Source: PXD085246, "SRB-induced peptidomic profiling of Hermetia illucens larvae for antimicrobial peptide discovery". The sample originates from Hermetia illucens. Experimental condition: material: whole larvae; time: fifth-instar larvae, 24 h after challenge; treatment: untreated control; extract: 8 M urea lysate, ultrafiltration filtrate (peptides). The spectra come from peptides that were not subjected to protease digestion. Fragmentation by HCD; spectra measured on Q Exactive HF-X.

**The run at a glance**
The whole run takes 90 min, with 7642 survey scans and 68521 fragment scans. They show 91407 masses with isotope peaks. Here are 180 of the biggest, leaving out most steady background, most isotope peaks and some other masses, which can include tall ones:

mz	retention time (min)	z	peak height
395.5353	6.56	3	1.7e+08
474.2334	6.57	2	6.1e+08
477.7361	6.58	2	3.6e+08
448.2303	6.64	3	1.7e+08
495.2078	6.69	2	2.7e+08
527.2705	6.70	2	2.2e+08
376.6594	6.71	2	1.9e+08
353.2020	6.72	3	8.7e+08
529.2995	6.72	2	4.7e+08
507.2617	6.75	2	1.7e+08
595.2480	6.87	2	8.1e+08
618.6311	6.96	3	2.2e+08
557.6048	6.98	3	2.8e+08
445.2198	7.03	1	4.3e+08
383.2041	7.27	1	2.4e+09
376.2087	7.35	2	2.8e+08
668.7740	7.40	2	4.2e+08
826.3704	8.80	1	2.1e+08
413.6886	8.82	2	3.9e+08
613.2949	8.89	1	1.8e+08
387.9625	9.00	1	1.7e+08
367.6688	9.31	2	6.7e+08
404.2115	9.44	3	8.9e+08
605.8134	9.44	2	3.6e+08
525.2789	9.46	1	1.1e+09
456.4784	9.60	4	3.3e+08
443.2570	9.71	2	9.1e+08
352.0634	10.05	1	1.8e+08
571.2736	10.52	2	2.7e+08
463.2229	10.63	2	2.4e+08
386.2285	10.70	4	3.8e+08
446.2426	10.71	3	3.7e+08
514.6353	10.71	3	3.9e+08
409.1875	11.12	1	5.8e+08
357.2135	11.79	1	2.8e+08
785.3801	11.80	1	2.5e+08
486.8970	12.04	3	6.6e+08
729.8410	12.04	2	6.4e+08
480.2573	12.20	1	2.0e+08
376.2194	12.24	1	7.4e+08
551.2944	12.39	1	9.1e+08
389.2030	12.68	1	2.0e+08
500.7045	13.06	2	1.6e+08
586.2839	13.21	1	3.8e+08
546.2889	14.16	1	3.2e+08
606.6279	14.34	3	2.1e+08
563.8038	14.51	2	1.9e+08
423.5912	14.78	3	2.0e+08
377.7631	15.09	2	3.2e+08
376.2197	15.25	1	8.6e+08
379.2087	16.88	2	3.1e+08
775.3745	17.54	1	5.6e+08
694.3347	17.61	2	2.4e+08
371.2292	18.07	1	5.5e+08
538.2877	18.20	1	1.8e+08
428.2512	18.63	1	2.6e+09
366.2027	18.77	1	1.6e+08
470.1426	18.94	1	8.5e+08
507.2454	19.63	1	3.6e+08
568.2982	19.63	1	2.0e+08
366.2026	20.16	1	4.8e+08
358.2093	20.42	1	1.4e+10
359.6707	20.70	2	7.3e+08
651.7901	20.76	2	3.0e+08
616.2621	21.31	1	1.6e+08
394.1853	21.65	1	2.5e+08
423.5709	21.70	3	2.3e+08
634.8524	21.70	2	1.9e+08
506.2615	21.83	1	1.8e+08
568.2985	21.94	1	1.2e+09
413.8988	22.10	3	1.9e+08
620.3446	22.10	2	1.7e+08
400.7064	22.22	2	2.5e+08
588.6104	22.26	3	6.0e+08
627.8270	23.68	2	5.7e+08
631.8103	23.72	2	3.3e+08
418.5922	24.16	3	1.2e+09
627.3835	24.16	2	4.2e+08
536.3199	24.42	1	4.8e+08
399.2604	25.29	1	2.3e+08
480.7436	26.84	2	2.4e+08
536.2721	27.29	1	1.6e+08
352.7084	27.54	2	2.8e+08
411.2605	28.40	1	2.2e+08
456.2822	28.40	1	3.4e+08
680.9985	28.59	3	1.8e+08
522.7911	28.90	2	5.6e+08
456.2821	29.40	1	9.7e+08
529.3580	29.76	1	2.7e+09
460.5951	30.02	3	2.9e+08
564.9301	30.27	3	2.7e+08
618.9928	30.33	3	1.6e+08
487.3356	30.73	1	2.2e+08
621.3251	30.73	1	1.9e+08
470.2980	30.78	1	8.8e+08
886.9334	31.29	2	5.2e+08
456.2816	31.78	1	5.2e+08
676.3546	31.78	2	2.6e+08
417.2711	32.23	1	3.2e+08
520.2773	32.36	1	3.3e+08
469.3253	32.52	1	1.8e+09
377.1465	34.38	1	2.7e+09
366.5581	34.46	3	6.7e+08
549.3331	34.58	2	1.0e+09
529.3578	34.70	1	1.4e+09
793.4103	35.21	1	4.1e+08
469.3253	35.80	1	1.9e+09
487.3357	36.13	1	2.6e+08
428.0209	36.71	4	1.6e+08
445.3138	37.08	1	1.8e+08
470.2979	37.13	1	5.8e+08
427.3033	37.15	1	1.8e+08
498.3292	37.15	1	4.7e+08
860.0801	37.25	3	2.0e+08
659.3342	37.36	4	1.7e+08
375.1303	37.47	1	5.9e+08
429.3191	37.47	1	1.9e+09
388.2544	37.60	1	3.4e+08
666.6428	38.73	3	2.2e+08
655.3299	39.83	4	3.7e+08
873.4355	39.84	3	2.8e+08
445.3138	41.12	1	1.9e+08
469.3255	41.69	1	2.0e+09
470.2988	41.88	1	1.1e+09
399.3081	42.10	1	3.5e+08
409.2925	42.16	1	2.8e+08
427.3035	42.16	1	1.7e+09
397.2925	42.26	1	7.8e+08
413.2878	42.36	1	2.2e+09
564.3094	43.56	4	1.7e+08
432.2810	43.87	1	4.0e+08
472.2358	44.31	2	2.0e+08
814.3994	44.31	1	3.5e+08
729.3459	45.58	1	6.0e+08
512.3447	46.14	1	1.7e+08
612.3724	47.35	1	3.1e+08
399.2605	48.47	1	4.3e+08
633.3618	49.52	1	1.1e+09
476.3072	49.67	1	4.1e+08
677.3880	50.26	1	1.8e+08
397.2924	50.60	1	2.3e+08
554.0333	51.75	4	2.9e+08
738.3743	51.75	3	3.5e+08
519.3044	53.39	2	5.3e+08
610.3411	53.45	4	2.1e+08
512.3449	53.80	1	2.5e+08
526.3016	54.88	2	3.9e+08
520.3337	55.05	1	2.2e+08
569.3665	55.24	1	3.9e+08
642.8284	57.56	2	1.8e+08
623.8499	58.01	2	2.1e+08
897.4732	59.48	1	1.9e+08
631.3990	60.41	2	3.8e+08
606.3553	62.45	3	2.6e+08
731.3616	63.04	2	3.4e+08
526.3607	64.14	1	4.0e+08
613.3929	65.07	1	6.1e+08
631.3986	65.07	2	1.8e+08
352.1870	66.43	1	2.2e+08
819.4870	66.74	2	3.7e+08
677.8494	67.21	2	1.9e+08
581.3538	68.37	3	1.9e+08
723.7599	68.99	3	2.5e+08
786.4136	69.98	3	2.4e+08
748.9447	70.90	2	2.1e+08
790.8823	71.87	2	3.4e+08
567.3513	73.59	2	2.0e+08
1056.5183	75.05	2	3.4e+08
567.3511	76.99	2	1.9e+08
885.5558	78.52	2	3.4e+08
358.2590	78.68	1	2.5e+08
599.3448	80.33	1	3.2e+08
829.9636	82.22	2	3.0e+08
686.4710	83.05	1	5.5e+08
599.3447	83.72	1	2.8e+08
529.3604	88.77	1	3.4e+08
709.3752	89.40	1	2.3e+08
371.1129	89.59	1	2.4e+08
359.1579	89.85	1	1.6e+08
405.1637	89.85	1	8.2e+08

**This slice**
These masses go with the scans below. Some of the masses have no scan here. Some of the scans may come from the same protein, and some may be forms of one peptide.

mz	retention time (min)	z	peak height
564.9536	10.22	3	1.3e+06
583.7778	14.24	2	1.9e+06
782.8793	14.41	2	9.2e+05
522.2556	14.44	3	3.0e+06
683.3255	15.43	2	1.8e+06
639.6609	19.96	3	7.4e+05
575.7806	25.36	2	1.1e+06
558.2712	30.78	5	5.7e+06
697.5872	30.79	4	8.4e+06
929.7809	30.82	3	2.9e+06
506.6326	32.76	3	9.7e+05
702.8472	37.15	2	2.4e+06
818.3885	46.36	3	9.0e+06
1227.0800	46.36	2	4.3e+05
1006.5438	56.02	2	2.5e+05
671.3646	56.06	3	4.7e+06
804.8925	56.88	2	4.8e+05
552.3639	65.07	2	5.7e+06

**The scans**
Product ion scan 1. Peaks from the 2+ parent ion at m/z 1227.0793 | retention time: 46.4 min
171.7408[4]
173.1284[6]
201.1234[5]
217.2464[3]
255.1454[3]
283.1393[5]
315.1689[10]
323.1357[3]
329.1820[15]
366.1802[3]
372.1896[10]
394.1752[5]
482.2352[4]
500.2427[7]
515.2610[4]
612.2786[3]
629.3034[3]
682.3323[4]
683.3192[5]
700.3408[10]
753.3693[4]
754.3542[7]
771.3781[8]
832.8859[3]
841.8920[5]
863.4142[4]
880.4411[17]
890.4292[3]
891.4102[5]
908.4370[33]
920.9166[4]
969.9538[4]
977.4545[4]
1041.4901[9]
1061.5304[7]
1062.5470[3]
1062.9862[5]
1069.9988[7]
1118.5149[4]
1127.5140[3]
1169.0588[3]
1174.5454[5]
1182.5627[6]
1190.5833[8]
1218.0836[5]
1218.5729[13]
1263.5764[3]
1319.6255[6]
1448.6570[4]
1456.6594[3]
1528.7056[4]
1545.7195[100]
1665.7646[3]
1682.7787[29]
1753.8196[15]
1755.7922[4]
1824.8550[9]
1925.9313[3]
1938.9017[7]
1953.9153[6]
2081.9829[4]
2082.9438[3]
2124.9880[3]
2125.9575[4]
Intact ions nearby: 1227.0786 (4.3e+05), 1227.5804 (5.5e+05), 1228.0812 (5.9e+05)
Fragment assignments:
m/z 315.1689: y4+
m/z 372.1896: y5+ +G
m/z 500.2427: y6+ +Q
m/z 1061.5304: y10+
m/z 1190.5833: y11+ +E
m/z 1319.6255: y12+ +E
m/z 1448.6570: y13+ +E
m/z 1545.7195: y14+ +P
m/z 1682.7787: y15+ +H
m/z 841.8920: y15++
m/z 1753.8196: y16+ +A
m/z 1824.8550: y17+ +A
m/z 1938.9017: y18+ +N
m/z 969.9538: y18++
m/z 2124.9880: y19+ +W
m/z 1062.9862: y19++
m/z 201.1234: b2+ +SL
m/z 329.1820: b3+ +Q
m/z 515.2610: b4+ +W
m/z 629.3034: b5+ +N
m/z 700.3408: b6+ +A
m/z 771.3781: b7+ +A
m/z 908.4370: b8+ +H
m/z 1263.5764: b11+ +PEE
m/z 920.9166: b15++
m/z 1953.9153: b16+ +I
m/z 977.4545: b16++
m/z 2081.9829: b17+ +Q
m/z 1041.4901: b17++
m/z 1069.9988: b18++ +G
m/z 1118.5149: b19++ +P
m/z 1182.5627: b21++ +GA
m/z 1528.7056: y14-NH3+
m/z 1665.7646: y15-NH3+
m/z 832.8859: y15-H2O++
m/z 1174.5454: y21-H2O++
m/z 612.2786: b5-NH3+
m/z 682.3323: b6-H2O+
m/z 683.3192: b6-NH3+
m/z 753.3693: b7-H2O+
m/z 754.3542: b7-NH3+
m/z 890.4292: b8-H2O+
m/z 891.4102: b8-NH3+
m/z 173.1284: a2+
m/z 880.4411: a8+
m/z 1218.0836: parent-H2O++
m/z 1218.5729: parent-NH3++
m/z 283.1393: internal-QGP
Best match: SLQWNAAHPEEEREYIQGPGAA
Confidence in the match: confident, 99%

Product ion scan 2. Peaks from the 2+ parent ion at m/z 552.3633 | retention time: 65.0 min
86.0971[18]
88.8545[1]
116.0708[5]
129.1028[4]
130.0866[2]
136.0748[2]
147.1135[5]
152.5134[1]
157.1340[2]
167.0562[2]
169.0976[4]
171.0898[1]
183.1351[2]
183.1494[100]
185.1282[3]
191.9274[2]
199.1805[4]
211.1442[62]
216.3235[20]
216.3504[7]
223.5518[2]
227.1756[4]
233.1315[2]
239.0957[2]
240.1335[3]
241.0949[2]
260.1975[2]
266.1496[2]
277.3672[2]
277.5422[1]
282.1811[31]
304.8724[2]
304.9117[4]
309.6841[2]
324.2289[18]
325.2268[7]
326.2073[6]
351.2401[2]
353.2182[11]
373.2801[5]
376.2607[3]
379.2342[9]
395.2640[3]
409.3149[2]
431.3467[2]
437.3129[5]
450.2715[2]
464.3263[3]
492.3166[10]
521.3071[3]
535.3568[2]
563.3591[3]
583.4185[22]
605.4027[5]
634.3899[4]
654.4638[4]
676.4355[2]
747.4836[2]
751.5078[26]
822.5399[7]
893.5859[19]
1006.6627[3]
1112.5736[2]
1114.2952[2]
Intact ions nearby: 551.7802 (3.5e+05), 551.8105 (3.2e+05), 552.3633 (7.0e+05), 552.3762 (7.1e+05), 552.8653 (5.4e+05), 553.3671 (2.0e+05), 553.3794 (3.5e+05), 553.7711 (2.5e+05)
Fragment assignments:
m/z 260.1975: y2+ +KL
m/z 654.4638: y6+
m/z 822.5399: y8+ +PA
m/z 893.5859: y9+ +A
m/z 1006.6627: y10+ +I
m/z 211.1442: b2+ +PI
m/z 282.1811: b3+ +A
m/z 379.2342: b4+ +P
m/z 450.2715: b5+ +A
m/z 563.3591: b6+ +L
m/z 634.3899: b7+ +A
m/z 747.4836: b8+ +I
m/z 183.1494: a2+
m/z 351.2401: a4+
m/z 535.3568: a6+
m/z 157.1340: internal-IA-CO
m/z 169.0976: internal-AP
m/z 185.1282: internal-IA
m/z 240.1335: internal-APA
m/z 353.2182: internal-IAPA
m/z 395.2640: internal-LAIP
m/z 86.0971: imm. L/I
Best match: PIAPALAIPKL
Confidence in the match: confident, 99%

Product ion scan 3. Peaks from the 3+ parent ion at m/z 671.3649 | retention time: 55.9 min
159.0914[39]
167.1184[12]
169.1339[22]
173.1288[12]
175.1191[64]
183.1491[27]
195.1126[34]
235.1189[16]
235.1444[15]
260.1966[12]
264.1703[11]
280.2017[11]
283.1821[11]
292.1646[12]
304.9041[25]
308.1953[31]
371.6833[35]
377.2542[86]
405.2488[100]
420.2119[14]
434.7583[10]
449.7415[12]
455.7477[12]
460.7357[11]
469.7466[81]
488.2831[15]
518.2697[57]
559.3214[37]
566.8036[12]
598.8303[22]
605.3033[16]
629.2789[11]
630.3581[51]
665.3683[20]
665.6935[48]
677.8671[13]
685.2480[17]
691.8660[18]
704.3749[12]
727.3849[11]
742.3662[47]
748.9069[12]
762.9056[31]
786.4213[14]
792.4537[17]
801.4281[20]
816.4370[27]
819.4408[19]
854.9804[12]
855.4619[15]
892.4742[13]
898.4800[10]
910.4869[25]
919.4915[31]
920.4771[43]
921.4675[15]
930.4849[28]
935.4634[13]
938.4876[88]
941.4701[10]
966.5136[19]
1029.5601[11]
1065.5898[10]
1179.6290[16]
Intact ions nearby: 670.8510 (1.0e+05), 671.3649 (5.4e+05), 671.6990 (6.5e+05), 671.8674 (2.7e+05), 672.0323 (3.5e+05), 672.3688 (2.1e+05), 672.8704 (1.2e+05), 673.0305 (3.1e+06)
Fragment assignments:
m/z 175.1191: y1+ +R
m/z 488.2831: y4+ +LAE
m/z 559.3214: y5+ +A
m/z 630.3581: y6+ +A
m/z 816.4370: y7+ +W
m/z 930.4849: y8+ +N
m/z 1029.5601: y9+ +V
m/z 598.8303: b11++
m/z 691.8660: b12++ +W
m/z 727.3849: b13++ +A
m/z 762.9056: b14++ +A
m/z 819.4408: b15++ +L
m/z 854.9804: b16++ +A
m/z 919.4915: b17++ +E
m/z 792.4537: b7-NH3+
m/z 966.5136: b9-NH3+
m/z 1065.5898: b10-NH3+
m/z 1179.6290: b11-NH3+
m/z 910.4869: b17-H2O++
m/z 665.3683: parent-H2O+++
m/z 665.6935: parent-NH3+++
m/z 159.0914: imm. W
Best match: [Acetyl]-AARRIAQSSVNWAALAER
Confidence in the match: confident, 99%

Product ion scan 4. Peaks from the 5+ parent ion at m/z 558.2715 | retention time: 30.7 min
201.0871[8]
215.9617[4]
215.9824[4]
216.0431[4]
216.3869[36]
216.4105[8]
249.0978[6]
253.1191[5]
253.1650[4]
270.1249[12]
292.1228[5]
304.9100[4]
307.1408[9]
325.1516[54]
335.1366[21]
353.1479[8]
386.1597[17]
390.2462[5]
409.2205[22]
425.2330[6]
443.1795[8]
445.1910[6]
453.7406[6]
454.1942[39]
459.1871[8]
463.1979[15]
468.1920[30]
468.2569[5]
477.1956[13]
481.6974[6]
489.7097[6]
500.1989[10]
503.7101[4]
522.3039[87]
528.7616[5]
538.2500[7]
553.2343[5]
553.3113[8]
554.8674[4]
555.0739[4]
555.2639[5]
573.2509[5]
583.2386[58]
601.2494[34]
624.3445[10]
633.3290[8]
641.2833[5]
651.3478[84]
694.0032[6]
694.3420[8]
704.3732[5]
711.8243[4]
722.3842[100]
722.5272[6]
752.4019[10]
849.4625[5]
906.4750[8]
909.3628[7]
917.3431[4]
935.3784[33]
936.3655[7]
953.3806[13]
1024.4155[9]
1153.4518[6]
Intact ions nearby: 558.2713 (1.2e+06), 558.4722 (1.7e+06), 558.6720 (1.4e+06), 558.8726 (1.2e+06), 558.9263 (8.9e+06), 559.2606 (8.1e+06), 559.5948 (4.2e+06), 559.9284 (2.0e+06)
Fragment assignments:
m/z 390.2462: y3+ +KRS
m/z 553.3113: y4+ +Y
m/z 624.3445: y5+ +A
m/z 752.4019: y7+ +GA
m/z 849.4625: y8+ +P
m/z 425.2330: y8++
m/z 906.4750: y9+ +G
m/z 453.7406: y9++
m/z 694.0032: y18+++
m/z 554.8674: parent-NH3^5
m/z 694.3420: y18+++ isotope
Best match: QWNAAHPEEEREYIQGPGAAYKRS
Confidence in the match: fairly confident, 90%

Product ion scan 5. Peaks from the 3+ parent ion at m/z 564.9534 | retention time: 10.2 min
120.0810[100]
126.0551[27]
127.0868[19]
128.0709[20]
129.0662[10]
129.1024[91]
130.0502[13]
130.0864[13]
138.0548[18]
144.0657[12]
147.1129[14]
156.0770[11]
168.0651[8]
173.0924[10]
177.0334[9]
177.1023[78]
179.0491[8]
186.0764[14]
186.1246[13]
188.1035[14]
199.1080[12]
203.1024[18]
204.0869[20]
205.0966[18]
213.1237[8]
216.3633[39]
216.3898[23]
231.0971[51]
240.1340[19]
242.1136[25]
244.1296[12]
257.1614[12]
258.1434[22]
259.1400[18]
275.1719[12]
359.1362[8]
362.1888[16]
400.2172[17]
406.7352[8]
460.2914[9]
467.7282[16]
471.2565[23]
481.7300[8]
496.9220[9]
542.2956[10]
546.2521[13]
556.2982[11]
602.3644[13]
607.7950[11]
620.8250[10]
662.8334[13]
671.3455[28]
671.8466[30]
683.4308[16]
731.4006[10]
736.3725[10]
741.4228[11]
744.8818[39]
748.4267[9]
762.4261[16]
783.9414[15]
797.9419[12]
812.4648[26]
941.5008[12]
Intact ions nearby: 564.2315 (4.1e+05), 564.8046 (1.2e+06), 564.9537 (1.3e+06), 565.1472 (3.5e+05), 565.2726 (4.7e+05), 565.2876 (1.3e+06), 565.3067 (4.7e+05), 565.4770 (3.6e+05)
Fragment assignments:
m/z 147.1129: y1+ +K
m/z 275.1719: y2+ +Q
m/z 460.2914: y4+ +GK
m/z 602.3644: y6+ +AA
m/z 731.4006: y7+ +E
m/z 556.2982: y10++ +RSH
m/z 620.8250: y11++ +E
m/z 671.3455: y12++ +T
m/z 744.8818: y13++ +F
m/z 496.9220: y13+++
m/z 205.0966: b2+ +GF
m/z 481.7300: b8++
m/z 546.2521: b9++ +E
m/z 129.1024: y1-H2O+
m/z 130.0864: y1-NH3+
m/z 257.1614: y2-H2O+
m/z 258.1434: y2-NH3+
m/z 662.8334: y12-NH3++
m/z 736.3725: y13-NH3++
m/z 177.1023: a2+
m/z 120.0810: imm. F
m/z 671.8466: y12++ isotope
Best match: GFFTERSHEAAGKQK
Confidence in the match: confident, 99%

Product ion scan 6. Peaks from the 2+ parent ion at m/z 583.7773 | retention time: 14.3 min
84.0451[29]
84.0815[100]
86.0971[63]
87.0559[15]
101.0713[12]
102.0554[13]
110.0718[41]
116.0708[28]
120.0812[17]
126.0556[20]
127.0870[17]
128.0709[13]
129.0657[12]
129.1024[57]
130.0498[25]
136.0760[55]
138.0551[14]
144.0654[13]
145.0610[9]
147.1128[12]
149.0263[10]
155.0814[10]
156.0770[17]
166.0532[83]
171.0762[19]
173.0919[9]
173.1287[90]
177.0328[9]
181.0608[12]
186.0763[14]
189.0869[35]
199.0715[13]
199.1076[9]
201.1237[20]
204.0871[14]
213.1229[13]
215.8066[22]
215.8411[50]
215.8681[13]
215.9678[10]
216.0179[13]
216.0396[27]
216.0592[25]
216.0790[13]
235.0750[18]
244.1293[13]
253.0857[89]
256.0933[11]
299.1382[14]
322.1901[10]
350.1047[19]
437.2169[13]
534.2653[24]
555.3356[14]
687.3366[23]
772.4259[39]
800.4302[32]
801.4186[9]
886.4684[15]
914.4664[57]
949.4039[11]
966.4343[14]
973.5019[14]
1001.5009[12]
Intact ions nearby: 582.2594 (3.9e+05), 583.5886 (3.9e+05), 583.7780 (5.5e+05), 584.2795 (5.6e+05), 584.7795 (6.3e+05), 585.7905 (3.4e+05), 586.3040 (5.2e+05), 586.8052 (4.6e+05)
Fragment assignments:
m/z 166.0532: y1+ +M[Oxidation]
m/z 253.0857: y2+ +S
m/z 966.4343: y8+
m/z 201.1237: b2+ +SL
m/z 687.3366: b6+
m/z 800.4302: b7+ +L
m/z 914.4664: b8+ +N
m/z 1001.5009: b9+ +S
m/z 189.0869: y2-CH4SO+
m/z 235.0750: y2-H2O+
m/z 350.1047: y3-NH3+
m/z 949.4039: y8-NH3+
m/z 173.1287: a2+
m/z 973.5019: a9+
m/z 84.0451: imm. E-H2O
m/z 86.0971: imm. L/I
m/z 87.0559: imm. N
m/z 102.0554: imm. E
Best match: SLSRENLNSM[Oxidation]
Confidence in the match: confident, 99%

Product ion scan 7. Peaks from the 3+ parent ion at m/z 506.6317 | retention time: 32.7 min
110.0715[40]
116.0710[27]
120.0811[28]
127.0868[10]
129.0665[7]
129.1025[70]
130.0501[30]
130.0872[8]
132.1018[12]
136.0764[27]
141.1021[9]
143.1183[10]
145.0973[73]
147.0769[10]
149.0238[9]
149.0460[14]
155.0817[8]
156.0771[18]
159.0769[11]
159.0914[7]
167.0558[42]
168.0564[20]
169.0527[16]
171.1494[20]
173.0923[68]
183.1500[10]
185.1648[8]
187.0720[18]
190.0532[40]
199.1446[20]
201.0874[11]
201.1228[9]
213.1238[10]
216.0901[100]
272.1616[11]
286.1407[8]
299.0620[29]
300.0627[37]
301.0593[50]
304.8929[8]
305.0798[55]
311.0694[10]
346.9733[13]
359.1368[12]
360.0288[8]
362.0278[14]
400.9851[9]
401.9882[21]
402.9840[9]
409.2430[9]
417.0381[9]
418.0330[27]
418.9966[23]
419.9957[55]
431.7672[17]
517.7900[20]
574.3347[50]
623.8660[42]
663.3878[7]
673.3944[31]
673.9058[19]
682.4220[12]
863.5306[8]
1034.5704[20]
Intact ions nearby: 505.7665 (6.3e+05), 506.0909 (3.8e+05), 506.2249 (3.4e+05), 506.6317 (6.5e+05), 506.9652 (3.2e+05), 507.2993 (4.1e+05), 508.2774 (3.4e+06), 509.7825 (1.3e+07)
Fragment assignments:
m/z 663.3878: y5+
m/z 431.7672: y7++ +AK
m/z 1034.5704: y9+ +GD
m/z 517.7900: y9++
m/z 574.3347: y10++ +L
m/z 623.8660: y11++ +V
m/z 673.3944: y12++ +V
m/z 173.0923: b2+ +TA
m/z 272.1616: b3+ +V
m/z 155.0817: b2-H2O+
m/z 145.0973: a2+
m/z 286.1407: internal-LGD
m/z 120.0811: imm. F
Best match: TAVVLGDAKKRVNF
Confidence in the match: fairly confident, 90%

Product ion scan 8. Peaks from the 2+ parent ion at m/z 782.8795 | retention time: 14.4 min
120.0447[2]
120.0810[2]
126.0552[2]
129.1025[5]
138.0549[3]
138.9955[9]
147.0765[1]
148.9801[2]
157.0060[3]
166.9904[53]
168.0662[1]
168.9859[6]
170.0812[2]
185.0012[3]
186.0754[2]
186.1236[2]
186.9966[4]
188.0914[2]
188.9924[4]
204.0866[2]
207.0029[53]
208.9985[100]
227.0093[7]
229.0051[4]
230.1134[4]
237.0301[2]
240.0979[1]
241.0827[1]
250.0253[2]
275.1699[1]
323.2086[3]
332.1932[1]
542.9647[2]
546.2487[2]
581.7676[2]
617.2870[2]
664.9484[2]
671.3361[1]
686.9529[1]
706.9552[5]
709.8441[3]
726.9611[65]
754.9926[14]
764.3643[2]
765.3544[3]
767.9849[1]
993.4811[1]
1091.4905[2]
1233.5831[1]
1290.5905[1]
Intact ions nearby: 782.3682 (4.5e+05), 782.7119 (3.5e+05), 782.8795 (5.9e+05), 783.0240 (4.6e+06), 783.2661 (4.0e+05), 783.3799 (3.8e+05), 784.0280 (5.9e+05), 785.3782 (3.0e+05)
Compared with scan 5, this peptide measures about 128.09 Da lighter. The peaks in common include that scan's b9++. Shifted by that mass: scan 5's y2+ to 147.0765 (y1+ here), y4+ to 332.1932 (y3+ here).
Fragment assignments:
m/z 147.0765: y1+ +Q
m/z 275.1699: y2+ +K
m/z 332.1932: y3+ +G
m/z 1091.4905: b9+
m/z 546.2487: b9++
m/z 581.7676: b10++ +A
m/z 617.2870: b11++ +A
m/z 1290.5905: b12+ +G
m/z 709.8441: b13++ +K
m/z 120.0810: imm. F
Best match: GFFTERSHEAAGKQ
Confidence in the match: fairly confident, 90%

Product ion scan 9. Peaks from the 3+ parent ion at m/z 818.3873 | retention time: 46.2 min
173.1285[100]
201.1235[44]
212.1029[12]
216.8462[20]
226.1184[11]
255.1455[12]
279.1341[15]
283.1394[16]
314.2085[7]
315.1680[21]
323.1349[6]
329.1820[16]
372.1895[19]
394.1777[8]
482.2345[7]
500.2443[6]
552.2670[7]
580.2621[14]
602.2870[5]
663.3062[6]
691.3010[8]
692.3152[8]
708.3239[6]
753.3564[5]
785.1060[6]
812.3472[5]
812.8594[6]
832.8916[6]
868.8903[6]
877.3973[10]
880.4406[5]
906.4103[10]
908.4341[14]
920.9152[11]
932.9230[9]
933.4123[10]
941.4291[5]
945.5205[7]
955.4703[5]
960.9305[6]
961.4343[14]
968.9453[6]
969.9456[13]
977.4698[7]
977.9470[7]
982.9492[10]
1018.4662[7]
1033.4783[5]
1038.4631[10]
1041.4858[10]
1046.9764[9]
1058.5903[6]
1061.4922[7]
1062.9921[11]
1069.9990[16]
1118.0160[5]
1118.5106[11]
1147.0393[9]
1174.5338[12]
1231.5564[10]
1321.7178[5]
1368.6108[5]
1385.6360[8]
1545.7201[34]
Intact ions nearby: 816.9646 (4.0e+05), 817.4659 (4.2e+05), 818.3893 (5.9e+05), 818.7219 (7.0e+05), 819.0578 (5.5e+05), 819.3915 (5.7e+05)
The same neutral mass as scan 1, at another charge and at about the same time. Shared peaks include that scan's b18++, b19++, y4+, y5+, y6+, y14+, y18++ and y19++.
Fragment assignments:
m/z 315.1680: y4+
m/z 372.1895: y5+ +G
m/z 500.2443: y6+ +Q
m/z 1545.7201: y14+
m/z 877.3973: y16++ +AH
m/z 969.9456: y18++ +NA
m/z 1062.9921: y19++ +W
m/z 201.1235: b2+ +SL
m/z 329.1820: b3+ +Q
m/z 908.4341: b8+
m/z 920.9152: b15++
m/z 977.4698: b16++ +I
m/z 1041.4858: b17++ +Q
m/z 1069.9990: b18++ +G
m/z 1118.5106: b19++ +P
m/z 1147.0393: b20++ +G
m/z 832.8916: y15-H2O++
m/z 868.8903: y16-NH3++
m/z 960.9305: y18-H2O++
m/z 961.4343: y18-NH3++
m/z 1118.0160: y20-H2O++
m/z 1174.5338: y21-H2O++
m/z 753.3564: b7-H2O+
m/z 968.9453: b16-NH3++
m/z 1061.4922: b18-NH3++
m/z 173.1285: a2+
m/z 880.4406: a8+
m/z 212.1029: internal-GPG
m/z 226.1184: internal-PGA
m/z 283.1394: internal-QGP
Best match: SLQWNAAHPEEEREYIQGPGAA
Confidence in the match: confident, 99%

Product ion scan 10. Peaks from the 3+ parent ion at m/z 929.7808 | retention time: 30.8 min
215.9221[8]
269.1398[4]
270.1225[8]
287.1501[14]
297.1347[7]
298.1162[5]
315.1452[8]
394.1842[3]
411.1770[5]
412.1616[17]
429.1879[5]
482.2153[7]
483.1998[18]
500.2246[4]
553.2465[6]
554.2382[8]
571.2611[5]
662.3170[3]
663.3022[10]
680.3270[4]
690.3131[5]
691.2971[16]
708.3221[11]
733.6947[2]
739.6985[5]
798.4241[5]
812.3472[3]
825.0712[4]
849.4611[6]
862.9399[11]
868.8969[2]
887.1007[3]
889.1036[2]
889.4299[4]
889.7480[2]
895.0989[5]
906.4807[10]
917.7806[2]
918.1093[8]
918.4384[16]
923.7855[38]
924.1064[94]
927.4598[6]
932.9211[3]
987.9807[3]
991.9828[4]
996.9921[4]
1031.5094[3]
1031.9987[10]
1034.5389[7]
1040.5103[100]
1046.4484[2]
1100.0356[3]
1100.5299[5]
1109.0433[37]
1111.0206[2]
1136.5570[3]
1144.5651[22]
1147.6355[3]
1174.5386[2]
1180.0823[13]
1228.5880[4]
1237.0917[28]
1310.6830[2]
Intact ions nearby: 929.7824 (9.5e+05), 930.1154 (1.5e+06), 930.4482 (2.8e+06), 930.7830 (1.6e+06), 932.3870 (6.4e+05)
Fragment assignments:
m/z 849.4611: y8+
m/z 906.4807: y9+ +G
m/z 1034.5389: y10+ +Q
m/z 1147.6355: y11+ +I
m/z 1310.6830: y12+ +Y
m/z 798.4241: y14++ +RE
m/z 862.9399: y15++ +E
m/z 927.4598: y16++ +E
m/z 991.9828: y17++ +E
m/z 1040.5103: y18++ +P
m/z 1109.0433: y19++ +H
m/z 1144.5651: y20++ +A
m/z 1180.0823: y21++ +A
m/z 1237.0917: y22++ +N
m/z 825.0712: y22+++
m/z 315.1452: b2+ +QW
m/z 429.1879: b3+ +N
m/z 500.2246: b4+ +A
m/z 571.2611: b5+ +A
m/z 708.3221: b6+ +H
m/z 1031.5094: y18-H2O++
m/z 1031.9987: y18-NH3++
m/z 1100.0356: y19-H2O++
m/z 1100.5299: y19-NH3++
m/z 1228.5880: y22-NH3++
m/z 297.1347: b2-H2O+
m/z 298.1162: b2-NH3+
m/z 411.1770: b3-H2O+
m/z 412.1616: b3-NH3+
m/z 482.2153: b4-H2O+
m/z 483.1998: b4-NH3+
m/z 553.2465: b5-H2O+
m/z 554.2382: b5-NH3+
m/z 690.3131: b6-H2O+
m/z 691.2971: b6-NH3+
m/z 394.1842: b7-H2O++
m/z 1046.4484: b9-NH3+
m/z 812.3472: b13-NH3++
m/z 868.8969: b14-NH3++
m/z 932.9211: b15-NH3++
m/z 287.1501: a2+
m/z 680.3270: a6+
m/z 923.7855: parent-H2O+++
m/z 924.1064: parent-NH3+++
Best match: QWNAAHPEEEREYIQGPGAAYKRS
Confidence in the match: confident, 99%

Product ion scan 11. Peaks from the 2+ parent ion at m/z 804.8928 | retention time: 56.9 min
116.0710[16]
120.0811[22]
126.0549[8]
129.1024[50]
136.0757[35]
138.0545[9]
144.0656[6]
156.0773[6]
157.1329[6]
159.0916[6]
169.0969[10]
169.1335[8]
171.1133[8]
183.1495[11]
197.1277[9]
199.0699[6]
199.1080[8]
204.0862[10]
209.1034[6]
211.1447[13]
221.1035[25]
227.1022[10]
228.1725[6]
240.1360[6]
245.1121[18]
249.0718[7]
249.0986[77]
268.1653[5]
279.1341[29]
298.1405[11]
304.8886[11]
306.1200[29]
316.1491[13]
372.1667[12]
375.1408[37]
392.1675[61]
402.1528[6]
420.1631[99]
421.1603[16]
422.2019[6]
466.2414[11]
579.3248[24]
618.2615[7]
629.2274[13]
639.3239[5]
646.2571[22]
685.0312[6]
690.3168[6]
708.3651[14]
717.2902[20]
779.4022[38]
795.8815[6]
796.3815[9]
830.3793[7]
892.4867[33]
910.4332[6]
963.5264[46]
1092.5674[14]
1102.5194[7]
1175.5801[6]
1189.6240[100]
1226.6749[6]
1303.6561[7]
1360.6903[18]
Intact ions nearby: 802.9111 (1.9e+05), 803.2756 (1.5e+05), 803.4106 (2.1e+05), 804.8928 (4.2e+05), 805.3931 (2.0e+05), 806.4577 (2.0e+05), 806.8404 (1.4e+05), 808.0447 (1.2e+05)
Fragment assignments:
m/z 466.2414: y4+
m/z 579.3248: y5+ +I
m/z 708.3651: y6+ +E
m/z 779.4022: y7+ +A
m/z 892.4867: y8+ +L
m/z 963.5264: y9+ +A
m/z 1092.5674: y10+ +E
m/z 1189.6240: y11+ +P
m/z 1303.6561: y12+ +N
m/z 1360.6903: y13+ +G
m/z 249.0986: b2+ +[Gln->pyro-Glu]-QH
m/z 306.1200: b3+ +G
m/z 420.1631: b4+ +N
m/z 646.2571: b6+ +PE
m/z 717.2902: b7+ +A
m/z 830.3793: b8+ +L
m/z 402.1528: b4-H2O+
m/z 629.2274: b6-NH3+
m/z 221.1035: a2+
m/z 392.1675: a4+
m/z 618.2615: a6+
m/z 795.8815: parent-H2O++
m/z 796.3815: parent-NH3++
m/z 199.1080: internal-PE-CO
m/z 227.1022: internal-PE
m/z 298.1405: internal-PEA
m/z 120.0811: imm. F
Best match: [Gln->pyro-Glu]-QHGNPEALAEIRSFG
Confidence in the match: confident, 99%

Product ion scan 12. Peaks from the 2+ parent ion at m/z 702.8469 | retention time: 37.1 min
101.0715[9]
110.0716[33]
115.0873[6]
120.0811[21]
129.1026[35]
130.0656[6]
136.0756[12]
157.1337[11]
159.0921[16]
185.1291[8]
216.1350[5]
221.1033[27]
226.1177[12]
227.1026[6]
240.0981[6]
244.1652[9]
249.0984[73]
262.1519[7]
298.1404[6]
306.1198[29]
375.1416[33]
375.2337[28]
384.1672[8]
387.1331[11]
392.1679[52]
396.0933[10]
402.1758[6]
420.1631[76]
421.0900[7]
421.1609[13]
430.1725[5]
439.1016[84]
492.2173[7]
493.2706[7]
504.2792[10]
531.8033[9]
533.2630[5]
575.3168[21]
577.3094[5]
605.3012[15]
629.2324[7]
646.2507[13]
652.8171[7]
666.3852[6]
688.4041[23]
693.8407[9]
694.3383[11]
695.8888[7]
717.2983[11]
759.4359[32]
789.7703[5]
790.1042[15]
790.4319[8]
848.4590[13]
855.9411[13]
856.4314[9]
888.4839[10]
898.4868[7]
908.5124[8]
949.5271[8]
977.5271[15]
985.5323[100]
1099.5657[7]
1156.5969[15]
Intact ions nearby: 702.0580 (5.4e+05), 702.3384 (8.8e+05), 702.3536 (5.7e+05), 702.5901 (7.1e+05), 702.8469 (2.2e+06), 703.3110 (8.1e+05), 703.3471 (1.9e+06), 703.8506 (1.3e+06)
Compared with scan 11, this peptide measures about 204.09 Da lighter. Recurring here: that scan's b2+, b3+, b4+, b6+ and b7+. Shifted by that mass: that scan's y4+ to 262.1519 (y2+ here), y5+ to 375.2337 (y3+ here), y6+ to 504.2792 (y4+ here), y7+ to 575.3168 (y5+ here), y8+ to 688.4041 (y6+ here).
Fragment assignments:
m/z 262.1519: y2+ +RS
m/z 375.2337: y3+ +I
m/z 504.2792: y4+ +E
m/z 575.3168: y5+ +A
m/z 688.4041: y6+ +L
m/z 759.4359: y7+ +A
m/z 888.4839: y8+ +E
m/z 985.5323: y9+ +P
m/z 493.2706: y9++
m/z 1099.5657: y10+ +N
m/z 1156.5969: y11+ +G
m/z 249.0984: b2+ +[Gln->pyro-Glu]-QH
m/z 306.1198: b3+ +G
m/z 420.1631: b4+ +N
m/z 646.2507: b6+ +PE
m/z 717.2983: b7+ +A
m/z 629.2324: b6-NH3+
m/z 221.1033: a2+
m/z 392.1679: a4+
m/z 693.8407: parent-H2O++
m/z 694.3383: parent-NH3++
m/z 157.1337: internal-AL-CO
m/z 185.1291: internal-AL
m/z 227.1026: internal-PE
m/z 298.1404: internal-PEA
m/z 101.0715: imm. Q
m/z 110.0716: imm. H
Best match: [Gln->pyro-Glu]-QHGNPEALAEIRS
Confidence in the match: confident, 99%

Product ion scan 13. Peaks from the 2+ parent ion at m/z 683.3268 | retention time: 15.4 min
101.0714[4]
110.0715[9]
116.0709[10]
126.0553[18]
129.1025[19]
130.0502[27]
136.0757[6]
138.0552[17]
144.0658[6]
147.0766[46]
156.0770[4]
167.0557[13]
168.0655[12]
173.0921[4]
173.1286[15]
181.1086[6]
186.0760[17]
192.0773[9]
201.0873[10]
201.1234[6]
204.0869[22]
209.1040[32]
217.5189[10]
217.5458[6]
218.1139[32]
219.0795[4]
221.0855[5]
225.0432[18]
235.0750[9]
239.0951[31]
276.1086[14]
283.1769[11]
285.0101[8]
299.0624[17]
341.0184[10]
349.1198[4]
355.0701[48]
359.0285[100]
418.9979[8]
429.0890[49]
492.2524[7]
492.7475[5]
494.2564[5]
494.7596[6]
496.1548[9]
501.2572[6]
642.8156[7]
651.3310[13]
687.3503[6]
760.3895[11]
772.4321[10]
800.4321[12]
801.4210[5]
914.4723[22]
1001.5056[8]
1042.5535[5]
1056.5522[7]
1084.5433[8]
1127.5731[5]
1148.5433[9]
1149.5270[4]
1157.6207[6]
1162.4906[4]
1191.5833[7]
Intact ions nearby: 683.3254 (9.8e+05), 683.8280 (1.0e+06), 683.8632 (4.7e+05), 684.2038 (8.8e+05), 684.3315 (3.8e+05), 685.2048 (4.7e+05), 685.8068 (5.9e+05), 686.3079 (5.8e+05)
Compared with scan 6, this peptide measures about 199.10 Da heavier. Recurring here: that scan's b2+, b6+, b7+, b8+ and b9+.
Fragment assignments:
m/z 147.0766: y1+ +Q
m/z 218.1139: y2+ +A
m/z 201.1234: b2+ +SL
m/z 687.3503: b6+
m/z 800.4321: b7+ +L
m/z 914.4723: b8+ +N
m/z 1001.5056: b9+ +S
m/z 501.2572: b9++
m/z 1148.5433: b10+ +M[Oxidation]
m/z 130.0502: y1-NH3+
m/z 201.0873: y2-NH3+
m/z 492.2524: b9-H2O++
m/z 492.7475: b9-NH3++
m/z 1084.5433: b10-CH4SO+
m/z 173.1286: a2+
m/z 772.4321: a7+
m/z 651.3310: parent-CH4SO++
m/z 349.1198: internal-NSM[Oxidation]
m/z 101.0714: imm. Q
Best match: SLSRENLNSM[Oxidation]AQ
Confidence in the match: confident, 99%

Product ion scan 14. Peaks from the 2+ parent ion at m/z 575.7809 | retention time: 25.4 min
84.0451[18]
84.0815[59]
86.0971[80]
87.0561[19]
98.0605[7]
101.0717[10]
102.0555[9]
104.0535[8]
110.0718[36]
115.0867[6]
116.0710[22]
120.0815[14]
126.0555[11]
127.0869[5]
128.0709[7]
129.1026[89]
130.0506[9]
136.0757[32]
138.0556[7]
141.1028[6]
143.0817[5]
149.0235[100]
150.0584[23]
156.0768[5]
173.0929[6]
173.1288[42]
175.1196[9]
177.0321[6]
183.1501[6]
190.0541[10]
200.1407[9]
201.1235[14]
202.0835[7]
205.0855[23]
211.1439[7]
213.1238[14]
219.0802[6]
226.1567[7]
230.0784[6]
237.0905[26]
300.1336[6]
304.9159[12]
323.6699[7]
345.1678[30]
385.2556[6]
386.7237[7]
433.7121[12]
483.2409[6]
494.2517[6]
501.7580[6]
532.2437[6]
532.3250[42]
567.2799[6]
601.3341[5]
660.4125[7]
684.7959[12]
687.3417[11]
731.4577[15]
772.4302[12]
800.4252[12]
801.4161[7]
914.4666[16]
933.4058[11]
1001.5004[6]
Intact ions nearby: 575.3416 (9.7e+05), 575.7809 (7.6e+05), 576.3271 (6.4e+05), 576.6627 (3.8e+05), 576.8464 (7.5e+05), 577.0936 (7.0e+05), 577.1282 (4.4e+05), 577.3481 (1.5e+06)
Compared with scan 6, the neutral mass is about 15.99 Da lighter. The peaks in common include scan 6's b2+, b6+, b7+, b8+ and b9+. Moved by the same mass: that scan's y1+ to 150.0584, y2+ to 237.0905.
Fragment assignments:
m/z 150.0584: y1+ +M
m/z 237.0905: y2+ +S
m/z 201.1235: b2+ +SL
m/z 687.3417: b6+
m/z 800.4252: b7+ +L
m/z 914.4666: b8+ +N
m/z 1001.5004: b9+ +S
m/z 219.0802: y2-H2O+
m/z 933.4058: y8-NH3+
m/z 173.1288: a2+
m/z 772.4302: a7+
m/z 84.0451: imm. E-H2O
m/z 86.0971: imm. L/I
m/z 87.0561: imm. N
m/z 102.0555: imm. E
m/z 104.0535: imm. M
Best match: SLSRENLNSM
Confidence in the match: confident, 99%

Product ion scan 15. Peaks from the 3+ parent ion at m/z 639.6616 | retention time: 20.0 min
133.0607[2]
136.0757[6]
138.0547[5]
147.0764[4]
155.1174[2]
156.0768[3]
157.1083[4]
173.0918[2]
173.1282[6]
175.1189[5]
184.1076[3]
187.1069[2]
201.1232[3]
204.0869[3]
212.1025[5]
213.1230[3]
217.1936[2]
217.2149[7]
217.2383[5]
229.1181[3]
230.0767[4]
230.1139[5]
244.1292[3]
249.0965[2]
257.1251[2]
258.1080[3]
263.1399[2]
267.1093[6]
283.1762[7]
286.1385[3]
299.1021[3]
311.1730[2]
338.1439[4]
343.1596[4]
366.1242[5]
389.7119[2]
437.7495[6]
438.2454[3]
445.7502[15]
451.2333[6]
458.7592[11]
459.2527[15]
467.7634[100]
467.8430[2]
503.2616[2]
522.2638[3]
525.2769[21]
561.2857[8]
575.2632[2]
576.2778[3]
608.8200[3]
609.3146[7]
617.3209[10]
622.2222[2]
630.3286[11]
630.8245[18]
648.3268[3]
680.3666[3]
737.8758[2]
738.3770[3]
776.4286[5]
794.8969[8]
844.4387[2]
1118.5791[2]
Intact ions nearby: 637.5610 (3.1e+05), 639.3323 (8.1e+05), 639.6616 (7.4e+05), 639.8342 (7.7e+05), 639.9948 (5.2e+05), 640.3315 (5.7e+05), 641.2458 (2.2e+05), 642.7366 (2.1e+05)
Fragment assignments:
m/z 147.0764: y1+ +Q
m/z 648.3268: y6+
m/z 776.4286: y7+ +K
m/z 438.2454: y8++ +V
m/z 1118.5791: y10+ +EN
m/z 680.3666: y12++ +IQ
m/z 737.8758: y13++ +D
m/z 794.8969: y14++ +N
m/z 844.4387: y15++ +V
m/z 230.1139: b3+ +AGT
m/z 257.1251: y2-H2O+
m/z 258.1080: y2-NH3+
m/z 630.3286: y6-H2O+
m/z 212.1025: b3-H2O+
m/z 311.1730: b4-H2O+
m/z 738.3770: y13++ isotope
Best match: AGTVNDIQENVKSKSAQQ
Confidence in the match: fairly confident, 90%

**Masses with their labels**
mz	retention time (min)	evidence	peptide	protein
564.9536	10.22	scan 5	GFFTERSHEAAGKQK	Apolipophorin (A0A7R8V9P1)
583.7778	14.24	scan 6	SLSRENLNSM[Oxidation]	Apolipophorin (A0A7R8V9P1)
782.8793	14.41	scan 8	GFFTERSHEAAGKQ	Apolipophorin (A0A7R8V9P1)
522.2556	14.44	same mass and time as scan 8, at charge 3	GFFTERSHEAAGKQ	Apolipophorin (A0A7R8V9P1)
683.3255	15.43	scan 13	SLSRENLNSM[Oxidation]AQ	Apolipophorin (A0A7R8V9P1)
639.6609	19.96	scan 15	AGTVNDIQENVKSKSAQQ	Apolipophorin (A0A7R8V9P1)
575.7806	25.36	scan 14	SLSRENLNSM	Apolipophorin (A0A7R8V9P1)
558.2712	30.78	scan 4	QWNAAHPEEEREYIQGPGAAYKRS	Uncharacterized protein (A0A7R8YZ08)
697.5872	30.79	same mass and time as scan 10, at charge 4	QWNAAHPEEEREYIQGPGAAYKRS	Uncharacterized protein (A0A7R8YZ08)
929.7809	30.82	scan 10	QWNAAHPEEEREYIQGPGAAYKRS	Uncharacterized protein (A0A7R8YZ08)
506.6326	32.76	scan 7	TAVVLGDAKKRVNF	Apolipophorin (A0A7R8V9P1)
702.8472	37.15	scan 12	[Gln->pyro-Glu]-QHGNPEALAEIRS	Uncharacterized protein (A0A7R8Z063)
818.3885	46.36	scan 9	SLQWNAAHPEEEREYIQGPGAA	Uncharacterized protein (A0A7R8YZ08)
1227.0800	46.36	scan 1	SLQWNAAHPEEEREYIQGPGAA	Uncharacterized protein (A0A7R8YZ08)
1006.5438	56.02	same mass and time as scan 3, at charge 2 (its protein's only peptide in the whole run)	[Acetyl]-AARRIAQSSVNWAALAER	ATP synthase subunit d, mitochondrial (A0A7R8Z5C1) (rests on one peptide)
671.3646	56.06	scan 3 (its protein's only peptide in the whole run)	[Acetyl]-AARRIAQSSVNWAALAER	ATP synthase subunit d, mitochondrial (A0A7R8Z5C1) (rests on one peptide)
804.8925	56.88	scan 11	[Gln->pyro-Glu]-QHGNPEALAEIRSFG	Uncharacterized protein (A0A7R8Z063)
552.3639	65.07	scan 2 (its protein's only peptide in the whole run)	PIAPALAIPKL	Acetyl-CoA acetyltransferase, mitochondrial (A0A7R8Z1A3) (rests on one peptide)

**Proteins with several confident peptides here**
- Scans 1, 4, 9 and 10: 2 peptides of Uncharacterized protein (HERILL_LOCUS13161, A0A7R8YZ08). These scans cover residues 107-132 of its 132 residues.
- Scans 5, 6, 7, 8, 13, 14 and 15: 6 peptides of Apolipophorin (HERILL_LOCUS16349, A0A7R8V9P1). These scans cover residues 622-639, 1001-1015, 1017-1028 and 3521-3534 of its 3634 residues.
- Scans 11 and 12: 2 peptides of Uncharacterized protein (HERILL_LOCUS13160, A0A7R8Z063). These scans cover residues 17-31 of its 132 residues.